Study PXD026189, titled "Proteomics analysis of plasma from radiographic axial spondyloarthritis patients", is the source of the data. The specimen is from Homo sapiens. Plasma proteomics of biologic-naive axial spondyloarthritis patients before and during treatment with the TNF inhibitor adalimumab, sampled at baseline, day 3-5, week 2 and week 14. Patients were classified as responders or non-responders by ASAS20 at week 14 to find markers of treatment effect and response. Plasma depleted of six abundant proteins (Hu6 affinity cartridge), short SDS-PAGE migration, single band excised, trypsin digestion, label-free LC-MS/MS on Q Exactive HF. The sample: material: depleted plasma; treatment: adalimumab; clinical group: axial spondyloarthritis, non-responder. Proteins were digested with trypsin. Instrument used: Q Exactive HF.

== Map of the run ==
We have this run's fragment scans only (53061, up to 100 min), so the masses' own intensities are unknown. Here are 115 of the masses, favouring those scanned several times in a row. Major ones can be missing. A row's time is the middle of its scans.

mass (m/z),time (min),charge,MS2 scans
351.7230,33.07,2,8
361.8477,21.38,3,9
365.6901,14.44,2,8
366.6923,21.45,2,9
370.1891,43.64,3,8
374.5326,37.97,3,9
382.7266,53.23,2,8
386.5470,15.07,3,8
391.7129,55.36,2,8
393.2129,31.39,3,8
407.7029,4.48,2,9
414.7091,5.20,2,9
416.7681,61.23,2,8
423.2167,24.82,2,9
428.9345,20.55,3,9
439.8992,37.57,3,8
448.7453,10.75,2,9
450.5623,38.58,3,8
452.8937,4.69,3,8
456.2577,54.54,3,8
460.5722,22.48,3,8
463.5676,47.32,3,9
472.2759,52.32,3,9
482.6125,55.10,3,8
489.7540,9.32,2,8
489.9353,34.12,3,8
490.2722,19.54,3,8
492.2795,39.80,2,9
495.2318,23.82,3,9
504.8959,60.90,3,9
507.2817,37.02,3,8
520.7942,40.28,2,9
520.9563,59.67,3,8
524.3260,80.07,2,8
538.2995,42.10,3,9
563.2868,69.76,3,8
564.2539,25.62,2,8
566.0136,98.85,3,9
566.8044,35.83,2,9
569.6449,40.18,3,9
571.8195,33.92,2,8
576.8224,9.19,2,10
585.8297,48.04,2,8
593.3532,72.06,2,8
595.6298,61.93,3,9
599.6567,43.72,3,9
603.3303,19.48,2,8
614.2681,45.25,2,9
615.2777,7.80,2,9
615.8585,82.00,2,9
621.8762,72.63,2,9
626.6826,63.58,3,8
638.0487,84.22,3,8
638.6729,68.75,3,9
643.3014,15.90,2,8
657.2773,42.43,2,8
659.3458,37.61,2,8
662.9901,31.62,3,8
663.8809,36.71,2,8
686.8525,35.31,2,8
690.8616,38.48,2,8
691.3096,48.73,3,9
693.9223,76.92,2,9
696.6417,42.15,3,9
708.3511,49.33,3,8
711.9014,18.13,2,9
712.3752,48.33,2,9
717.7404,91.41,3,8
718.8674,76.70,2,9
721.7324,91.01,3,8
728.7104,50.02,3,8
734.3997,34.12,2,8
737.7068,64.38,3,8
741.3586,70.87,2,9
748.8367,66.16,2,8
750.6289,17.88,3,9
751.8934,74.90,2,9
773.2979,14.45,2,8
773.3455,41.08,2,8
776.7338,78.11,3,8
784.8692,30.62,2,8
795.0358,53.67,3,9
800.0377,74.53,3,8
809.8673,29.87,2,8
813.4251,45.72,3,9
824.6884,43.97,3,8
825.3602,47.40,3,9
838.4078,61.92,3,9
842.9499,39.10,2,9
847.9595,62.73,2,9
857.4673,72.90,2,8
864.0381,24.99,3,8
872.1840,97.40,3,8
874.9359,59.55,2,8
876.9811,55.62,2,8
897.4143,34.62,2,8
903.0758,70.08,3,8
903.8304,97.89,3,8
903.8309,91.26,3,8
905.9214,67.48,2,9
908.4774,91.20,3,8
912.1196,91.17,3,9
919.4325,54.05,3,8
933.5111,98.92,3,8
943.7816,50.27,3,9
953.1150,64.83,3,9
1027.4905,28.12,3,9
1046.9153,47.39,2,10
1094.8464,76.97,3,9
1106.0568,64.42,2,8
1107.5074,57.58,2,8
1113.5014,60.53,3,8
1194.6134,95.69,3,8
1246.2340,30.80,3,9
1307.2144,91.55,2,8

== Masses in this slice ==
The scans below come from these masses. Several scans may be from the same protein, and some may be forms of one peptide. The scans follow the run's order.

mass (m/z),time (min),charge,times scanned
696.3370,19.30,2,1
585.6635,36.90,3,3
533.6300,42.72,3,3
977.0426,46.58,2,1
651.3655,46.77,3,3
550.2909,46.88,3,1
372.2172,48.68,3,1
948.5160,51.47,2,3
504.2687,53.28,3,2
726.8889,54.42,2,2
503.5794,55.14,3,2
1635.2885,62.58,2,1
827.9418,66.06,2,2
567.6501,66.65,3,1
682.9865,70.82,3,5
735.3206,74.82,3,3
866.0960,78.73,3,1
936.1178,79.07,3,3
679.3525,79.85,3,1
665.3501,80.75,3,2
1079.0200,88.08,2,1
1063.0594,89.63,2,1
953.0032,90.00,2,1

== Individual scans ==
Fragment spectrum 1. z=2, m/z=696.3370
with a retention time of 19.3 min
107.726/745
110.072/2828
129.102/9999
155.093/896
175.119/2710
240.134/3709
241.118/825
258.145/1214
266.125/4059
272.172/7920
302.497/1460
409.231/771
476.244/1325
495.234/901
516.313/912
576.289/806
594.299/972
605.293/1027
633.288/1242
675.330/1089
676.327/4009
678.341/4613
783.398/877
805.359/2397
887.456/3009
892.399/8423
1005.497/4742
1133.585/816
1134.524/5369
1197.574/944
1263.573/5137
Fragment matches: y(1) 175.119, y(4) 476.244, y(5) 605.293, y(6) 676.327, y(7) 805.359, y(8) 892.399, y(9) 1005.497, y(10) 1134.524, y(11) 1263.573, b(2) 258.145, b(2)-18 240.134, b(2)-17 241.118
Sequence: KQ[Deamidated]ELSEAEQ[Deamidated]ATR
Confidence in the match: 0.99

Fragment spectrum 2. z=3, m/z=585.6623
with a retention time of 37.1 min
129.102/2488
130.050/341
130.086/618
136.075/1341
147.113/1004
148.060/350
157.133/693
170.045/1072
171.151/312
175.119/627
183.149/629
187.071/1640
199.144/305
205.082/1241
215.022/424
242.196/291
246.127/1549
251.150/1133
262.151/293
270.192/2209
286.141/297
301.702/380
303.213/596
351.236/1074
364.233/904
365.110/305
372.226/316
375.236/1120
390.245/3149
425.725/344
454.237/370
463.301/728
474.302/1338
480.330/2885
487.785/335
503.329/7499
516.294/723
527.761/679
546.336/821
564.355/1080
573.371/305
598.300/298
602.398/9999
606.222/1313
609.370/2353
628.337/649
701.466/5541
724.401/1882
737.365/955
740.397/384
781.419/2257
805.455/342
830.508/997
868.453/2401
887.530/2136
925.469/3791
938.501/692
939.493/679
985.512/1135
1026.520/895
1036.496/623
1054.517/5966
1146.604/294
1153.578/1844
Fragment matches: y(1) 147.113, y(2) 303.213, y(3) 390.245, y(4) 503.329, y(5) 602.398, y(5)(2+) 301.702, y(6) 701.466, y(6)(2+) 351.236, y(7) 830.508, y(8) 887.530, y(9)(2+) 487.785, y(10)(2+) 516.294, y(11) 1146.604, b(2) 270.192, b(4) 480.330, b(5) 609.370, b(6) 724.401, b(7) 781.419, b(8) 868.453, b(9) 925.469, b(10) 1054.517, b(10)(2+) 527.761, b(11) 1153.578, y(1)-18 129.102, y(1)-17 130.086, b(3)-18(2+) 175.119, b(4)-17 463.301, b(8)-18(2+) 425.725, b(9)-18(2+) 454.237, b(10)-18 1036.496, a(2) 242.196, a(10) 1026.520, int(VV-28) 171.151, int(GE) 187.071, int(VV) 199.144, int(GEV) 286.141
Sequence: RIPIEDGSGEVVLSRK
Confidence in the match: 0.99

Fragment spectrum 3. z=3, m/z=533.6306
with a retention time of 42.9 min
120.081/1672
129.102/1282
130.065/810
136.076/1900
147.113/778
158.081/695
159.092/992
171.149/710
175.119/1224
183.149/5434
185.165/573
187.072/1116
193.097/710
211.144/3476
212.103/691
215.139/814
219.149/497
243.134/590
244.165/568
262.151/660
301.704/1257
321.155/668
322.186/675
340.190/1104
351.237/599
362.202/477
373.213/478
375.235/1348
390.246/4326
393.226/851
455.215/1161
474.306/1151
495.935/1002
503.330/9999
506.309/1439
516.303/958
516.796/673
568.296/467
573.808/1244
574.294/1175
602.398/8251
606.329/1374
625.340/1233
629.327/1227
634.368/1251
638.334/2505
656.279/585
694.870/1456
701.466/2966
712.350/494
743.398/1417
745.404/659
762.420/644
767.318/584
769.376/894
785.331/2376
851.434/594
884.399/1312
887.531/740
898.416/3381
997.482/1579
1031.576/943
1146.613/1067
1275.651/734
Compared with scan 2, the neutral mass is about 156.10 Da lighter. The peaks in common include that scan's y(3), y(4), y(5), y(5)(2+), y(6), y(6)(2+), y(8) and y(11). Moved by the same mass: scan 2's b(6) to 568.296 (b(5) here), b(8) to 712.350 (b(7) here), b(9) to 769.376 (b(8) here), b(10) to 898.416 (b(9) here), b(11) to 997.482 (b(10) here).
Fragment matches: y(1) 147.113, y(3) 390.246, y(4) 503.330, y(5) 602.398, y(5)(2+) 301.704, y(6) 701.466, y(6)(2+) 351.237, y(8) 887.531, y(10) 1031.576, y(11) 1146.613, y(11)(2+) 573.808, y(12) 1275.651, y(12)(2+) 638.334, y(13)(2+) 694.870, y(14)(2+) 743.398, y(14)(3+) 495.935, b(2) 211.144, b(5) 568.296, b(7) 712.350, b(8) 769.376, b(9) 898.416, b(10) 997.482, y(1)-18 129.102, y(12)-18(2+) 629.327, a(2) 183.149, int(GE) 187.072, int(IE-28) 215.139, int(IE) 243.134, int(PIED) 455.215
Sequence: IPIEDGSGEVVLSRK
Confidence in the match: 0.99

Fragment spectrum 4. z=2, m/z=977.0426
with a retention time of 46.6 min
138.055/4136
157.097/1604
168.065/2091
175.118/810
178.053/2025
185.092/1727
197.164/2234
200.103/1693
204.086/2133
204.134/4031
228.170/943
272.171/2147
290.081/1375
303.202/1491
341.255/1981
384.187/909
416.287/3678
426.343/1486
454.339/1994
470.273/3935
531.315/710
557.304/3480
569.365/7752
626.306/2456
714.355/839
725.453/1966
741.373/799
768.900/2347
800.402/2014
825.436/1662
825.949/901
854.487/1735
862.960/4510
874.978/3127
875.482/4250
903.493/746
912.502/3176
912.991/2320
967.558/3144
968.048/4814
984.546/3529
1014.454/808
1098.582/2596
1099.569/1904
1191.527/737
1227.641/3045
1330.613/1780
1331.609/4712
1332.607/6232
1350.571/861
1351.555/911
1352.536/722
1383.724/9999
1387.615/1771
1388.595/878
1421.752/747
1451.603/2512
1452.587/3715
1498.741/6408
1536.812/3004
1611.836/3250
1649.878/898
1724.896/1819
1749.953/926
Fragment matches: y(2) 204.134, y(3) 303.202, y(4) 416.287, y(5) 531.315, y(9) 984.546, y(10) 1098.582, y(11) 1227.641, y(13) 1383.724, y(14) 1498.741, y(15) 1611.836, y(16) 1724.896, y(16)(2+) 862.960, y(17)(2+) 912.502, b(2) 228.170, b(3) 341.255, b(4) 454.339, b(5) 569.365, b(7) 725.453, b(8) 854.487, b(13) 1421.752, b(14) 1536.812, b(14)(2+) 768.900, b(15) 1649.878, b(15)(2+) 825.436, b(16)(2+) 874.978, b(17)(2+) 903.493, y(7)-17 714.355, y(14)-17(2+) 741.373, a(4) 426.343, parent-17(2+) 968.048, int(GV) 157.097, b(16)(2+) iso1 875.482
Sequence: KVLLDGVQ[Deamidated]NPRAEDLVGK picked at isotope +1
Confidence in the match: 0.55
Other possibilities: KVLLDGVQN[Deamidated]PRAEDLVGK picked at isotope +1 0.30

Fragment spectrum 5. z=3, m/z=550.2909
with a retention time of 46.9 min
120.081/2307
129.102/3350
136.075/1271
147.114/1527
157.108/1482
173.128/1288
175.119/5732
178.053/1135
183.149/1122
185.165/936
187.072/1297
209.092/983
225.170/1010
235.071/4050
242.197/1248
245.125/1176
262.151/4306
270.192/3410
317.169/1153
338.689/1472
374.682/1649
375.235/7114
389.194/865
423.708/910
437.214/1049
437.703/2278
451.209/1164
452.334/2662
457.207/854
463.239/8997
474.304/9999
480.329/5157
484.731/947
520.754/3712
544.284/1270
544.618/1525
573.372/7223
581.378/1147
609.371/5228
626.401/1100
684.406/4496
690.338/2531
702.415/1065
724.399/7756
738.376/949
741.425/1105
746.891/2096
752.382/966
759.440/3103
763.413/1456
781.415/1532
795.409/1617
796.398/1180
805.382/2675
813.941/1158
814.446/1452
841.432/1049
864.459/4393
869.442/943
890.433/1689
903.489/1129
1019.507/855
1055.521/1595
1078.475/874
Fragment matches: no assignments
Sequence: unassigned

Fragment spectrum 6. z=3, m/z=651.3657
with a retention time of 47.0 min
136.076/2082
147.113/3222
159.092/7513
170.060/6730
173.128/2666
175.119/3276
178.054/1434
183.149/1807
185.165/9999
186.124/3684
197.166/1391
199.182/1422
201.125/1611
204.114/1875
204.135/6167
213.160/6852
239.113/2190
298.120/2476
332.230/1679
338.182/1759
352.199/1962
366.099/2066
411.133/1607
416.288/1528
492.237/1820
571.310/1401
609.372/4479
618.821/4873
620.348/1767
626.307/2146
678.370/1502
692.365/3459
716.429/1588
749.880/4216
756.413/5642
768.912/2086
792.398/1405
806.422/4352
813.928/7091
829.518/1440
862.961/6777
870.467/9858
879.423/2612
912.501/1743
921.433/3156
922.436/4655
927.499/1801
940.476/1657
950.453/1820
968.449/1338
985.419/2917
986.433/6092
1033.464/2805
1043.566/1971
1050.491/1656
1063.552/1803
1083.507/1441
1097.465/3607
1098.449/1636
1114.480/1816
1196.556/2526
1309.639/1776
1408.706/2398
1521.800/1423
Fragment matches: y(1) 147.113, y(2) 204.135, y(4) 416.288, y(13)(2+) 692.365, y(14)(2+) 749.880, y(15)(2+) 806.422, y(16)(2+) 862.961, y(17)(2+) 912.501, b(14)(2+) 768.912, y(2)-18 186.124, y(8)-17 870.467
Sequence: KVLLDGVQ[Deamidated]NPRAEDLVGK
Confidence in the match: 0.75
Other possibilities: KVLLDGVQN[Deamidated]PRAEDLVGK 0.05; none of these 0.20
Too few site-determining ions to place the modification firmly.

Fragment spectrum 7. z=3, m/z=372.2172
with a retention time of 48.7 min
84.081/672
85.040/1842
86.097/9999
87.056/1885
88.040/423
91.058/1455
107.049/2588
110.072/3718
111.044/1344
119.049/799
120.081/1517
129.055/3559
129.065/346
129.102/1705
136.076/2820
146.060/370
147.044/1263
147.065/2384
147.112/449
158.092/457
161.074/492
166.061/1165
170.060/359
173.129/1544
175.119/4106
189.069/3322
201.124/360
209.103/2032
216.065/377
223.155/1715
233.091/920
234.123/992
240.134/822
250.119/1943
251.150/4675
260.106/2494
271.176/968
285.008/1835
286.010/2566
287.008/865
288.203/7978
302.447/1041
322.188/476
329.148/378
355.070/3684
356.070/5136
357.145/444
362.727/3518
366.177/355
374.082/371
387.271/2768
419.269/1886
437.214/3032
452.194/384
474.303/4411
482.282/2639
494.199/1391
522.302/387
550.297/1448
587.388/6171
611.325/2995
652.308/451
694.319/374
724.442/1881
Fragment matches: y(1) 175.119, y(2) 288.203, y(3) 387.271, y(4) 474.303, y(5) 587.388, y(6) 724.442, y(6)(2+) 362.727, y(7)(2+) 419.269, y(1)-17 158.092, y(2)-17 271.176, b(2)-18 260.106, a(1) 87.056, a(2) 250.119, int(LS-28) 173.129, int(LS) 201.124, int(LH-28) 223.155, int(LH) 251.150, imm(L/I) 86.097, imm(H) 110.072, imm(Y) 136.076
Sequence: NYLHLSVLR
Confidence in the match: 0.99

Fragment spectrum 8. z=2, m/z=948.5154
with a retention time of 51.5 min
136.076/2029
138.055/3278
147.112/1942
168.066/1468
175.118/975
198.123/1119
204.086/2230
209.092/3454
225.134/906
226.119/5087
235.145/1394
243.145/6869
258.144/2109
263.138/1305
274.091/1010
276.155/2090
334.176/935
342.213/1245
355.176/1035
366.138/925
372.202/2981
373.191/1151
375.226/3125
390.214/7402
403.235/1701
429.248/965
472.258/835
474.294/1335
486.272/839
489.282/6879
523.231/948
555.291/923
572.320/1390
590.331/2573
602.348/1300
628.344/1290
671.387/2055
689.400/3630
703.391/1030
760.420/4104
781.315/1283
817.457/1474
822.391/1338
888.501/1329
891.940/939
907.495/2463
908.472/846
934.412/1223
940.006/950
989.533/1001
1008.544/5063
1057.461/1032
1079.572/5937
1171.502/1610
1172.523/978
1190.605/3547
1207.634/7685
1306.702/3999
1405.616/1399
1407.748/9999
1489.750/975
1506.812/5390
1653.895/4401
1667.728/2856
Fragment matches: y(1) 147.112, y(2) 276.155, y(3) 375.226, y(4) 474.294, y(5) 602.348, y(6) 703.391, y(7) 760.420, y(8) 907.495, y(9) 1008.544, y(10) 1079.572, y(11) 1207.634, y(12) 1306.702, y(13) 1407.748, y(14) 1506.812, y(15) 1653.895, b(2) 243.145, b(3) 390.214, b(4) 489.282, b(5) 590.331, b(6) 689.400, b(7) 817.457, b(8) 888.501, b(9) 989.533, y(2)-18 258.144, y(11)-17 1190.605, b(2)-18 225.134, b(2)-17 226.119, b(3)-18 372.202, b(3)-17 373.191, b(4)-17 472.258, b(5)-18 572.320, b(6)-18 671.387, b(9)-18(2+) 486.272, parent-17(2+) 940.006
Sequence: NKFVTVQATFGTQVVEK
Confidence in the match: 0.99

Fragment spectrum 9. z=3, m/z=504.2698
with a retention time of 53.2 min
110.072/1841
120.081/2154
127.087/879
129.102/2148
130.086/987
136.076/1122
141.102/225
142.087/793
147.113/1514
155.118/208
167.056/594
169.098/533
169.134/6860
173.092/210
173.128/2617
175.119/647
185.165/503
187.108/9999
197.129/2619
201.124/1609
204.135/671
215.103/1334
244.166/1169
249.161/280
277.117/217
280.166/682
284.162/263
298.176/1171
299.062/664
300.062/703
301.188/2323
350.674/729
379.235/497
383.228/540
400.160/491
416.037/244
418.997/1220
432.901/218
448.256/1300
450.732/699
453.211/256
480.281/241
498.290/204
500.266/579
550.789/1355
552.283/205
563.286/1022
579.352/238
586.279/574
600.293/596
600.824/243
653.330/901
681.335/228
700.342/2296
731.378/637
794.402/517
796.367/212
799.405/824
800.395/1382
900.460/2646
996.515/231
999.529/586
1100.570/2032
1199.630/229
Fragment matches: y(1) 147.113, y(2) 204.135, y(3) 301.188, y(4) 448.256, y(5) 563.286, y(6) 700.342, y(6)(2+) 350.674, y(7) 799.405, y(8) 900.460, y(8)(2+) 450.732, y(9) 999.529, y(9)(2+) 500.266, y(10) 1100.570, y(10)(2+) 550.789, y(11) 1199.630, y(12)(3+) 432.901, b(2) 215.103, y(1)-18 129.102, y(1)-17 130.086, a(2) 187.108, a(3) 284.162, int(VP-28) 169.134, int(VT-28) 173.128, int(VP) 197.129, int(VT) 201.124, int(PVT-18) 280.166, int(PVT) 298.176, int(HDF) 400.160, int(TVHD) 453.211, int(PVTVT) 498.290, imm(H) 110.072, imm(F) 120.081
Sequence: DVPVTVTVHDFPGK
Confidence in the match: 0.99

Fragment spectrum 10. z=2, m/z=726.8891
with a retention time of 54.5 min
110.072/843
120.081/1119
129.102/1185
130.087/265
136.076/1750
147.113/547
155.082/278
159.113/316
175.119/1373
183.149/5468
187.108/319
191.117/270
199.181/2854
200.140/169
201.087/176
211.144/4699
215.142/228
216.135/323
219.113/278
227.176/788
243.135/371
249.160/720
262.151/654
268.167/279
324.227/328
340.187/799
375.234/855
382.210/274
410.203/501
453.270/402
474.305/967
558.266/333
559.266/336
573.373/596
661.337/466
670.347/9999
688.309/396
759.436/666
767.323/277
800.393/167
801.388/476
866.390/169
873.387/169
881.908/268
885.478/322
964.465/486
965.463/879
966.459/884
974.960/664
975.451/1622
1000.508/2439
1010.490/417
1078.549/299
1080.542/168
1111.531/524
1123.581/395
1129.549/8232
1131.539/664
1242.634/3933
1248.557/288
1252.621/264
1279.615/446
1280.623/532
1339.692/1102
Against scan 3, the neutral mass is about 146.11 Da lighter. Recurring here: that scan's b(2). Shifted by that mass, divided by the ion's charge: scan 3's y(11) to 1000.508 (y(10) here), y(12) to 1129.549 (y(11) here), y(14)(2+) to 670.347 (y(13)(2+) here).
Fragment matches: y(1) 175.119, y(2) 262.151, y(3) 375.234, y(4) 474.305, y(5) 573.373, y(7) 759.436, y(10) 1000.508, y(11) 1129.549, y(12) 1242.634, y(13) 1339.692, y(13)(2+) 670.347, b(2) 211.144, b(3) 324.227, b(4) 453.270, b(11) 1078.549, y(9)-18 885.478, y(11)-18 1111.531, y(13)-18(2+) 661.337, a(2) 183.149, int(IE) 243.135, int(PIE) 340.187
Sequence: IPIED[Dehydrated]GSGEVVLSR
Confidence in the match: 0.55
Other possibilities: IPIEDGS[Dehydrated]GEVVLSR 0.30
Too few site-determining ions to place the modification firmly.

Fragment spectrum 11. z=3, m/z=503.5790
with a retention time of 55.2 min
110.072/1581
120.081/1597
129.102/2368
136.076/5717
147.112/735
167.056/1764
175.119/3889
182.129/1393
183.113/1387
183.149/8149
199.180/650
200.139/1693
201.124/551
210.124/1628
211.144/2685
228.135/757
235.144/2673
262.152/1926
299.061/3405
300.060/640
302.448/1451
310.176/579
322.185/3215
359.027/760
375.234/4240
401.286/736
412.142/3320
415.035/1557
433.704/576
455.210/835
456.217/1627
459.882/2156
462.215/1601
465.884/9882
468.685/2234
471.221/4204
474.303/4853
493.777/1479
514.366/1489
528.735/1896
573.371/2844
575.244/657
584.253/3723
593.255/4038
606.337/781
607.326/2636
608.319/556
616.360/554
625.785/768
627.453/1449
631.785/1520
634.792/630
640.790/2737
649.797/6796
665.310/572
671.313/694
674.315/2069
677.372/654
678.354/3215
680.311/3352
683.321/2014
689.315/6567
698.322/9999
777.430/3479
Against scan 3, this peptide measures about 90.15 Da lighter. The peaks in common include scan 3's b(2). Moved by the same mass, divided by the ion's charge: that scan's y(11)(2+) to 528.735 (y(10)(2+) here), y(12)(2+) to 593.255 (y(11)(2+) here), y(13)(2+) to 649.797 (y(12)(2+) here), y(14)(2+) to 698.322 (y(13)(2+) here), y(14)(3+) to 465.884 (y(13)(3+) here).
Fragment matches: y(1) 175.119, y(2) 262.152, y(3) 375.234, y(4) 474.303, y(5) 573.371, y(9)(2+) 471.221, y(10)(2+) 528.735, y(11)(2+) 593.255, y(12)(2+) 649.797, y(13)(2+) 698.322, y(13)(3+) 465.884, b(2) 211.144, y(8)-18(2+) 433.704, y(9)-18(2+) 462.215, y(11)-18(2+) 584.253, y(12)-18(2+) 640.790, y(13)-18(2+) 689.315, a(2) 183.149, int(LS-18) 183.113, int(LS) 201.124, int(PIED) 455.210
Sequence: IPIEDGSGEVVLSR plus a calcium ion in place of two protons (+37.947 Da), site not determined
Confidence in the match: 0.90

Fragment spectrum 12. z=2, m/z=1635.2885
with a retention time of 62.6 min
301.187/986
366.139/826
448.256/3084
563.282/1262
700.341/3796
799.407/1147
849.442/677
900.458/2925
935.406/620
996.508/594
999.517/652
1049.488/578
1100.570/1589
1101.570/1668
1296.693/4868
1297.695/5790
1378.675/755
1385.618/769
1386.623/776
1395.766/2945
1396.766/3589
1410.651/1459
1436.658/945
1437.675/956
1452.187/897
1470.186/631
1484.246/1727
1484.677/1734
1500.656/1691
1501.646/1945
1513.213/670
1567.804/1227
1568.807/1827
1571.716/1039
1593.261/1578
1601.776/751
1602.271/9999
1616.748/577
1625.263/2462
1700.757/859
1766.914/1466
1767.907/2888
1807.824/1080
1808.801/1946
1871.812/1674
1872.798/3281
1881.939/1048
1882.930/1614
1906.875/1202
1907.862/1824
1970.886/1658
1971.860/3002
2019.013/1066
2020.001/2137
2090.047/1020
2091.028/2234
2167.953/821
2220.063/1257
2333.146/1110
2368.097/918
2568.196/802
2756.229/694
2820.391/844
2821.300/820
Fragment matches: y(3) 301.187, y(4) 448.256, y(5) 563.282, y(6) 700.341, y(7) 799.407, y(8) 900.458, y(9) 999.517, y(10) 1100.570, y(12) 1296.693, y(13) 1395.766, y(15) 1567.804, y(17) 1767.907, y(18) 1882.930, y(19) 2020.001, y(20) 2091.028, y(21) 2220.063, y(22) 2333.146, y(28)(2+) 1513.213, b(8) 935.406, b(12) 1385.618, b(13) 1500.656, b(14) 1571.716, b(15) 1700.757, b(17) 1872.798, b(18) 1971.860, b(20) 2167.953, b(22) 2368.097, b(24) 2568.196, b(26)(2+) 1410.651, b(13)-64 1436.658, b(18)-64 1907.862, parent-64(2+) 1602.271, parent-18(2+) 1625.263, y(10) iso1 1101.570, y(12) iso1 1297.695, b(12) iso1 1386.623, y(13) iso1 1396.766, y(15) iso1 1568.807
Sequence: LESEETM[Oxidation]VLEAHDAQ[Deamidated]GDVPVTVTVHDFPGK picked at isotope +2
Confidence in the match: 0.90

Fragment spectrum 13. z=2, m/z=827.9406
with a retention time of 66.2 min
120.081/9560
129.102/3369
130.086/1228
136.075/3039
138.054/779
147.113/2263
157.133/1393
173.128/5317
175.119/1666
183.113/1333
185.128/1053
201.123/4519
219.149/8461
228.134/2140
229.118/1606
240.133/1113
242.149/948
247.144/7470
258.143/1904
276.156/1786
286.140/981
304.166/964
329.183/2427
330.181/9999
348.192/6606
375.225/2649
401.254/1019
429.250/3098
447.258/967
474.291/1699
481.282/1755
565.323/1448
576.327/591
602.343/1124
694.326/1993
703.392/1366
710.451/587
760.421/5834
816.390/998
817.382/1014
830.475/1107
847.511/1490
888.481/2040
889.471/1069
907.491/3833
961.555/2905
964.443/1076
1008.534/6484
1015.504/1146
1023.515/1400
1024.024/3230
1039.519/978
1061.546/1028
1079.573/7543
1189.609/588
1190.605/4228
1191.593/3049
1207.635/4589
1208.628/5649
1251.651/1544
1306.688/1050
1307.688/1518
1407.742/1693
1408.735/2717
Fragment matches: y(1) 147.113, y(2) 276.156, y(3) 375.225, y(4) 474.291, y(5) 602.343, y(6) 703.392, y(7) 760.421, y(8) 907.491, y(9) 1008.534, y(10) 1079.573, y(11) 1207.635, y(12) 1306.688, y(13) 1407.742, b(2) 247.144, b(3) 348.192, b(4) 447.258, y(1)-18 129.102, y(1)-17 130.086, y(2)-18 258.143, y(8)-18 889.471, y(10)-18 1061.546, y(11)-18 1189.609, y(11)-17 1190.605, b(3)-18 330.181, b(4)-18 429.250, a(2) 219.149, int(VT-28) 173.128, int(VT-18) 183.113, int(VT) 201.123, int(VQ) 228.134, int(VE) 229.118, int(TVQ) 329.183, imm(F) 120.081, y(11) iso1 1208.628, y(12) iso1 1307.688, y(13) iso1 1408.735
Sequence: FVTVQATFGTQVVEK picked at isotope +1
Confidence in the match: 0.55
Other possibilities: FVTVQ[Deamidated]ATFGTQVVEK 0.35
Deamidation and a 13C precursor both add about 1 Da.

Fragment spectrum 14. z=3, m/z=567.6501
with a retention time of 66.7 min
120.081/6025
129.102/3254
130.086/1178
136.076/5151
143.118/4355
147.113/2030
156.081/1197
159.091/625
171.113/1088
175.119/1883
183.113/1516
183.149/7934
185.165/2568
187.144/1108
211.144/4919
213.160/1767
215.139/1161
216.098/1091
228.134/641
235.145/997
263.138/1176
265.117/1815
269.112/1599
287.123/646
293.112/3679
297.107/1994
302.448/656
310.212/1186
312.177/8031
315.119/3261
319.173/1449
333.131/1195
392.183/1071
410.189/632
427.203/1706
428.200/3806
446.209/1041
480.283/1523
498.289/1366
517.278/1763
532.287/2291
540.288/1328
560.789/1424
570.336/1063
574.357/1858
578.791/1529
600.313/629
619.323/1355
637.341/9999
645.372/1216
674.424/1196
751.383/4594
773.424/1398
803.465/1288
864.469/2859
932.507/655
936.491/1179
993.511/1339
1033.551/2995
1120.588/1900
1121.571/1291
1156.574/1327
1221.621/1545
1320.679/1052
Fragment matches: y(1) 147.113, y(4) 532.287, y(5) 645.372, y(6) 773.424, y(7) 936.491, y(8) 1033.551, y(8)(2+) 517.278, y(9) 1120.588, y(9)(2+) 560.789, y(10) 1221.621, y(11) 1320.679, b(2) 171.113, y(1)-18 129.102, y(1)-17 130.086, a(2) 143.118, int(PIV) 310.212, int(PIVTS) 498.289, imm(F) 120.081, imm(Y) 136.076
Sequence: GIPIVTSPYQIHFTK
Confidence in the match: 0.99

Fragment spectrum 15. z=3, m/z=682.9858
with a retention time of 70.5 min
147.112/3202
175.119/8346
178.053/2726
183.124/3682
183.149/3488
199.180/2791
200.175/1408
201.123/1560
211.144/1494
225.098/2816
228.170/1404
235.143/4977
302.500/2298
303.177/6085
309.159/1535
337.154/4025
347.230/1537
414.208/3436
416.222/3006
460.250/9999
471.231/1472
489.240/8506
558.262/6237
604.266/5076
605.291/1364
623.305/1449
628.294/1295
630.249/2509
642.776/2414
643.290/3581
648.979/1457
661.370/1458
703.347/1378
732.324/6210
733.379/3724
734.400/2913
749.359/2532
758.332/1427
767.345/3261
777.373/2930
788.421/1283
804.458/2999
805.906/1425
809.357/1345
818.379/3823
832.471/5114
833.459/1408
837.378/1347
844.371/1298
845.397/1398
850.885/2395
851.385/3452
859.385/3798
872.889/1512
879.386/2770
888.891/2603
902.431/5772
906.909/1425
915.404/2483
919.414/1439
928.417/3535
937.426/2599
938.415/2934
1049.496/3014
Fragment matches: no assignments
Sequence: no confident match

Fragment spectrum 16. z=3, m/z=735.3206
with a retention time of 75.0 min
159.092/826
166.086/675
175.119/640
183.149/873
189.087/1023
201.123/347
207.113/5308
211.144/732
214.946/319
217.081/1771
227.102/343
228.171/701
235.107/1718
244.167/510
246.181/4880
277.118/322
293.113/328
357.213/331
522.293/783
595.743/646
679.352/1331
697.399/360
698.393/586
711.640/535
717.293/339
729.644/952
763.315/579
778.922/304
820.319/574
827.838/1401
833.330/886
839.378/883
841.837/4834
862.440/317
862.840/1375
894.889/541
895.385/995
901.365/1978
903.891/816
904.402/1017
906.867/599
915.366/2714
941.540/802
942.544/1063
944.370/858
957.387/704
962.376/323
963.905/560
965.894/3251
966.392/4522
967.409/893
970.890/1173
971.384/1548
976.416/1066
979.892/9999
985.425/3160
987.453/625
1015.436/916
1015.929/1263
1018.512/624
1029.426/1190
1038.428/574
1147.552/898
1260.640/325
Fragment matches: no assignments
Sequence: unassigned

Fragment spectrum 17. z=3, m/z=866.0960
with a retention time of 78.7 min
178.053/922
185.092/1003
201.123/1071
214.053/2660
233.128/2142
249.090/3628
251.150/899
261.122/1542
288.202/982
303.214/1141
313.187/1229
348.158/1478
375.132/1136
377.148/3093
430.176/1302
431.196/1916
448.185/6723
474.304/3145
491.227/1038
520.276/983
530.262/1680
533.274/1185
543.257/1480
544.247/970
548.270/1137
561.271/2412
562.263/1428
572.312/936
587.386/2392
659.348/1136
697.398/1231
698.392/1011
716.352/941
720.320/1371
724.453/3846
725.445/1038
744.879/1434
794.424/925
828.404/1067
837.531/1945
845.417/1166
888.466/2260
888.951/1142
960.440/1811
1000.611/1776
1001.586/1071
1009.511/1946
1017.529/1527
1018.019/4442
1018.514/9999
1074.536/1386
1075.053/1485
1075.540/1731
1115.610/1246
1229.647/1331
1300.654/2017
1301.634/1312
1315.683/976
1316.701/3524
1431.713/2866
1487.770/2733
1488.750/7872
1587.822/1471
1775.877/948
Against scan 7, this peptide measures about 1481.64 Da heavier. The peaks in common include scan 7's y(2), y(4), y(5) and y(6).
Fragment matches: y(2) 288.202, y(4) 474.304, y(5) 587.386, y(6) 724.453, y(7) 837.531, y(8) 1000.611, y(9) 1115.610, y(10) 1229.647, y(11) 1316.701, y(12) 1431.713, y(12)(2+) 716.352, y(13) 1488.750, y(13)(2+) 744.879, y(14) 1587.822, y(14)(2+) 794.424, y(16) 1775.877, y(16)(2+) 888.466, y(18)(2+) 1018.514, y(19)(2+) 1075.053, b(2) 249.090, b(3) 377.148, b(4) 448.185, b(5) 561.271, y(18)-18(2+) 1009.511, b(2)-64 185.092, b(4)-18 430.176, b(5)-18 543.257, b(5)-17 544.247, a(5) 533.274, int(TV) 201.123, int(PY-28) 233.128, int(LH) 251.150, int(PY) 261.122, int(QAL) 313.187, int(PYS) 348.158, int(PYSTV) 548.270
Sequence: TM[Oxidation]QALPYSTVGN[Deamidated]SNN[Deamidated]YLHLSVLR
Confidence in the match: 0.70
Other possibilities: TM[Oxidation]QALPYSTVGNSN[Deamidated]N[Deamidated]YLHLSVLR 0.15; TM[Oxidation]QALPYSTVGN[Deamidated]SN[Deamidated]NYLHLSVLR 0.05
Too few site-determining ions to place the modification firmly.

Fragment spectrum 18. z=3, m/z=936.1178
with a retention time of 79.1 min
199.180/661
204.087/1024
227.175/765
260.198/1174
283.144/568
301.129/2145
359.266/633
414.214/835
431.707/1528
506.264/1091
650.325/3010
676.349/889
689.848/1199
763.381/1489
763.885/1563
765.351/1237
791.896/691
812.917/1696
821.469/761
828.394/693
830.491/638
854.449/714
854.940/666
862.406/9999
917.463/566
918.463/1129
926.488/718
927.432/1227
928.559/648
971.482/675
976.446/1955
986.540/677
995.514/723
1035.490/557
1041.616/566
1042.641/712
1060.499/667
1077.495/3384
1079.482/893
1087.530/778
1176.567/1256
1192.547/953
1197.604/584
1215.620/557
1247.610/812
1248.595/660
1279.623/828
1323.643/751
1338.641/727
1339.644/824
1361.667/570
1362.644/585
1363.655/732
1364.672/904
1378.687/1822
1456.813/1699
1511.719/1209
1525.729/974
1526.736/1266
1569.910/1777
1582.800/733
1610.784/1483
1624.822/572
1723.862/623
Fragment matches: y(4) 506.264, y(7) 765.351, y(8) 862.406, y(8)(2+) 431.707, y(9) 976.446, y(10) 1077.495, y(11) 1176.567, y(12) 1323.643, y(22)(2+) 1248.595, b(5) 650.325, a(2) 283.144
Sequence: YFK[Carbamidomethyl]PGMPFDLMVFVTNPDGSPAYR
Confidence in the match: 0.15
Other possibilities: YFKPGMPFDLM[Carbamidomethyl]VFVTNPDGSPAYR 0.10; YFKPGM[Carbamidomethyl]PFDLMVFVTNPDGSPAYR 0.10; none of these 0.65
Too few site-determining ions to place the modification firmly.

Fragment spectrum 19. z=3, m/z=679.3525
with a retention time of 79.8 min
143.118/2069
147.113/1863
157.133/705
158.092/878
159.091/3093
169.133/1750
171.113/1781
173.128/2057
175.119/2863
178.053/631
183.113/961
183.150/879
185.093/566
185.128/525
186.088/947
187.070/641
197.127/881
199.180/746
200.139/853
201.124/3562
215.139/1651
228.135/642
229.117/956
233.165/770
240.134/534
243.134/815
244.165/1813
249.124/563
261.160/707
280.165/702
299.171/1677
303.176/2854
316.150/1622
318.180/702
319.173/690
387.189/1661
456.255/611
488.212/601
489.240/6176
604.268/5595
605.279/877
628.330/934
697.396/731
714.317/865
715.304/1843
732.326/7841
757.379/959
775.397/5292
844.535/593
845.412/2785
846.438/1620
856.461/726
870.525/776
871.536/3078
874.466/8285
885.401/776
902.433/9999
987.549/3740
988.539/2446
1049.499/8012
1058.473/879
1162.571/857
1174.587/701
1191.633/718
Fragment matches: y(1) 175.119, y(2) 303.176, y(4) 489.240, y(5) 604.268, y(6) 732.326, y(7) 845.412, y(8) 902.433, y(9) 1049.499, b(1) 171.113, b(6) 628.330, b(7) 775.397, b(8) 874.466, b(9) 987.549, b(11) 1191.633, y(1)-17 158.092, y(6)-18 714.317, y(6)-17 715.304, y(8)-17 885.401, b(7)-18 757.379, b(8)-18 856.461, a(1) 143.118, int(EG) 187.070, int(VE-28) 201.124, int(VE) 229.117, int(IF-28) 233.165, int(IF) 261.160, int(GIQ) 299.171, int(AFV) 318.180, int(VEGT) 387.189
Sequence: [Acetyl]-KVEGTAFVIFGIQDGEQR
Confidence in the match: 0.85
Other possibilities: none of these 0.15

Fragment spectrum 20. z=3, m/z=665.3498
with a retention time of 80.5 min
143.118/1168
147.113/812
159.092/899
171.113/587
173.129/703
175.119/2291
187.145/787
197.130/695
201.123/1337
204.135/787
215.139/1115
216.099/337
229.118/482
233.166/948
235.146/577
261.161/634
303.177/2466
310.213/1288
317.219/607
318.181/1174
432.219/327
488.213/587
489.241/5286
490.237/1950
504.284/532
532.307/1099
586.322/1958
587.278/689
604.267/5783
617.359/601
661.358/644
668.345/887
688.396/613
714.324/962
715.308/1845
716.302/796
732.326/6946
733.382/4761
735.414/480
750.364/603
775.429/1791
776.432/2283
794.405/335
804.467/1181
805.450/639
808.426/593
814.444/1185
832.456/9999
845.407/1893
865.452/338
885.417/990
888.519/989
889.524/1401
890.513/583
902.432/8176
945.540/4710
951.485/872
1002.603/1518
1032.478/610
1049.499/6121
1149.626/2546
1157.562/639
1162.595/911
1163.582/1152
Compared with scan 19, this peptide measures about 42.01 Da lighter. Shared peaks include that scan's y(1), y(2), y(4), y(5), y(6), y(7), y(8) and y(9). Moved by the same mass: that scan's b(6) to 586.322, b(7) to 733.382, b(8) to 832.456, b(9) to 945.540, b(11) to 1149.626.
Fragment matches: y(1) 175.119, y(2) 303.177, y(3) 432.219, y(4) 489.241, y(5) 604.267, y(6) 732.326, y(7) 845.407, y(8) 902.432, y(9) 1049.499, b(6) 586.322, b(7) 733.382, b(8) 832.456, b(9) 945.540, b(11) 1149.626, y(9)-17 1032.478, b(8)-18 814.444, int(GI-28) 143.118, int(GI) 171.113, int(VE-28) 201.123, int(VE) 229.118, int(IF-28) 233.166, int(IF) 261.161, int(AFV) 318.181
Sequence: KVEGTAFVIFGIQDGEQR
Confidence in the match: 0.99

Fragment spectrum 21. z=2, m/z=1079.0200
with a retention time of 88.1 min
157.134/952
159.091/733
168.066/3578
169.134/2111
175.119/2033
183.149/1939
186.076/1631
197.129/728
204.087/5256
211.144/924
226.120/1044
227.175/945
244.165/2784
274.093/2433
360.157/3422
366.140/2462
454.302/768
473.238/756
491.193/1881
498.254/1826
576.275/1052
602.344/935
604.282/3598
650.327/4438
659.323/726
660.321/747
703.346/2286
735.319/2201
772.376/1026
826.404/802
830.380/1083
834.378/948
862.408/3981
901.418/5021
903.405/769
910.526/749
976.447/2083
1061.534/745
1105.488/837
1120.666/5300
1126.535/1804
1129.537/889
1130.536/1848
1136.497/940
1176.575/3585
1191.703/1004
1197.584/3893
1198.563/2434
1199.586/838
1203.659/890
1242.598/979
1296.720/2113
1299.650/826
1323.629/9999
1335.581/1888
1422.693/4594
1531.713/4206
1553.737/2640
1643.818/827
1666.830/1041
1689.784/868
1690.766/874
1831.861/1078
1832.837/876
Fragment matches: y(1) 175.119, y(6) 650.327, y(8) 862.408, y(9) 976.447, y(11) 1176.575, y(12) 1323.629, y(13) 1422.693, y(14) 1553.737, y(15) 1666.830, b(4) 491.193, b(5) 604.282, b(6) 735.319, b(7) 834.378, y(5)-17 576.275, y(13)-17(2+) 703.346, int(PFD) 360.157, int(PFDL) 473.238
Sequence: MPFDLMVFVTNPDGSPAYR
Confidence in the match: 0.90

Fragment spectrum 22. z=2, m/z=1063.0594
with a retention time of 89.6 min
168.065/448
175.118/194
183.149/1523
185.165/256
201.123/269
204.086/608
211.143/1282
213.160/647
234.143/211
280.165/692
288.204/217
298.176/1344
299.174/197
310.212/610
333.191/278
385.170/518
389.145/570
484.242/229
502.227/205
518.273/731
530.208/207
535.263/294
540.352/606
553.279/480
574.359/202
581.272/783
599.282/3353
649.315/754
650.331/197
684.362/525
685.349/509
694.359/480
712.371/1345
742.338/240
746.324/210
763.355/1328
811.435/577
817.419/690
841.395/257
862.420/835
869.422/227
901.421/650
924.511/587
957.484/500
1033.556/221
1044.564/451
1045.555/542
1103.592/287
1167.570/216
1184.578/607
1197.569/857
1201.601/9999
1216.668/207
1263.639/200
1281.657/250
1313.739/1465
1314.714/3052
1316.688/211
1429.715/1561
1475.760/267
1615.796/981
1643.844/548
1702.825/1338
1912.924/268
Fragment matches: y(2) 333.191, y(4) 518.273, y(5) 649.315, y(6) 763.355, y(7) 862.420, y(10) 1201.601, y(12) 1429.715, y(13) 1615.796, y(14) 1702.825, b(2) 213.160, b(3) 310.212, b(7) 811.435, b(8) 924.511, y(6)-17 746.324, y(10)-17 1184.578, a(2) 185.165, int(LP-28) 183.149, int(LS) 201.123, int(LP) 211.143, int(PLS-18) 280.165, int(PLS) 298.176, int(SWD) 389.145, int(LSWD) 502.227, int(PLSWD) 599.282, int(PLSWDI) 712.371
Sequence: VLPLSWDIPELVNMGQWK
Confidence in the match: 0.99

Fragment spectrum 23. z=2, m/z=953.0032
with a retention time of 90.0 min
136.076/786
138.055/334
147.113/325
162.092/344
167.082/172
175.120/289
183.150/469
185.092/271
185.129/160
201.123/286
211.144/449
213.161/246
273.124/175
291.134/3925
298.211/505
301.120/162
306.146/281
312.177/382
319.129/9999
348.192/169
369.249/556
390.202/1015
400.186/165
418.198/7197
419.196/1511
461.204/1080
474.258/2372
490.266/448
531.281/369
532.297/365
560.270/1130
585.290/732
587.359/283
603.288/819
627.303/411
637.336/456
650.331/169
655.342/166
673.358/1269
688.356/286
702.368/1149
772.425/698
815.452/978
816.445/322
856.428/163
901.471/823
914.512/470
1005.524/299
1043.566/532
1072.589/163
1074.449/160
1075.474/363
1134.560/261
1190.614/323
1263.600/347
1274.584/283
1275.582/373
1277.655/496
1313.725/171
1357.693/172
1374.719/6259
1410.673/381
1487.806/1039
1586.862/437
Fragment matches: y(1) 147.113, y(4) 474.258, y(5) 603.288, y(6) 702.368, y(7) 815.452, y(8) 914.512, y(9) 1043.566, y(10) 1190.614, y(11) 1277.655, y(12) 1374.719, y(13) 1487.806, y(14) 1586.862, b(2) 319.129, b(3) 418.198, b(4) 531.281, y(5)-18 585.290, y(12)-17 1357.693, b(2)-18 301.120, b(3)-18 400.186, a(2) 291.134, a(3) 390.202, int(PS-18) 167.082, int(LP-28) 183.150, int(PS) 185.092, int(LP) 211.144, int(VL) 213.161, int(PSFE) 461.204, int(PSFEV) 560.270, int(PSFEVI) 673.358, imm(Y) 136.076
Sequence: [Delta:H(2)C(2)]-EYVLPSFEVIVEPTEK
Confidence in the match: 0.90

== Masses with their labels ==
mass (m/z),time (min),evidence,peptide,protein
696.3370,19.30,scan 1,KQ[Deamidated]ELSEAEQ[Deamidated]ATR,C3
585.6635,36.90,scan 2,RIPIEDGSGEVVLSRK,C3
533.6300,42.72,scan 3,IPIEDGSGEVVLSRK,C3
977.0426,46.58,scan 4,KVLLDGVQ[Deamidated]NPRAEDLVGK picked at isotope +1 (uncertain),C3
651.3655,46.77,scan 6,KVLLDGVQ[Deamidated]NPRAEDLVGK (site uncertain),C3
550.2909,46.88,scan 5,unknown,-
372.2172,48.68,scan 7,NYLHLSVLR,C3
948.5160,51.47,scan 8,NKFVTVQATFGTQVVEK,C3
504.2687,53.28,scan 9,DVPVTVTVHDFPGK,C3
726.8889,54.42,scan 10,IPIED[Dehydrated]GSGEVVLSR (site uncertain),C3
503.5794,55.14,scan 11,"IPIEDGSGEVVLSR plus a calcium ion in place of two protons (+37.947 Da), site not determined",C3
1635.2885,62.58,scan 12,LESEETM[Oxidation]VLEAHDAQ[Deamidated]GDVPVTVTVHDFPGK picked at isotope +2,C3
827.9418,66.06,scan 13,FVTVQATFGTQVVEK picked at isotope +1 (uncertain),C3
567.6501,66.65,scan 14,GIPIVTSPYQIHFTK,C3
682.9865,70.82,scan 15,unknown,-
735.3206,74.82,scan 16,unknown,-
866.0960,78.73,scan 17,TM[Oxidation]QALPYSTVGN[Deamidated]SNN[Deamidated]YLHLSVLR (site uncertain),C3
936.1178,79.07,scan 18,YFK[Carbamidomethyl]PGMPFDLMVFVTNPDGSPAYR (only a guess),"C3, if the peptide is right"
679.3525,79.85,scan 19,[Acetyl]-KVEGTAFVIFGIQDGEQR,C3
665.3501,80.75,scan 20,KVEGTAFVIFGIQDGEQR,C3
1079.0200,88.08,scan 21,MPFDLMVFVTNPDGSPAYR,C3
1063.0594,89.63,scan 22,VLPLSWDIPELVNMGQWK,C3
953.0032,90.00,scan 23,[Delta:H(2)C(2)]-EYVLPSFEVIVEPTEK,C3

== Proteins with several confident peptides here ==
- Scans 1, 2, 3, 4, 6, 7, 8, 9, 10, 11, 12, 13, 14, 17, 19, 20, 21, 22 and 23: 16 peptides of Complement C3 (C3, P01024). These scans cover residues 36-65, 103-119, 188-205, 226-241, 264-281, 290-322, 345-359, 368-386 and 428-462 of its 1663 residues. Scan 18 may belong here too.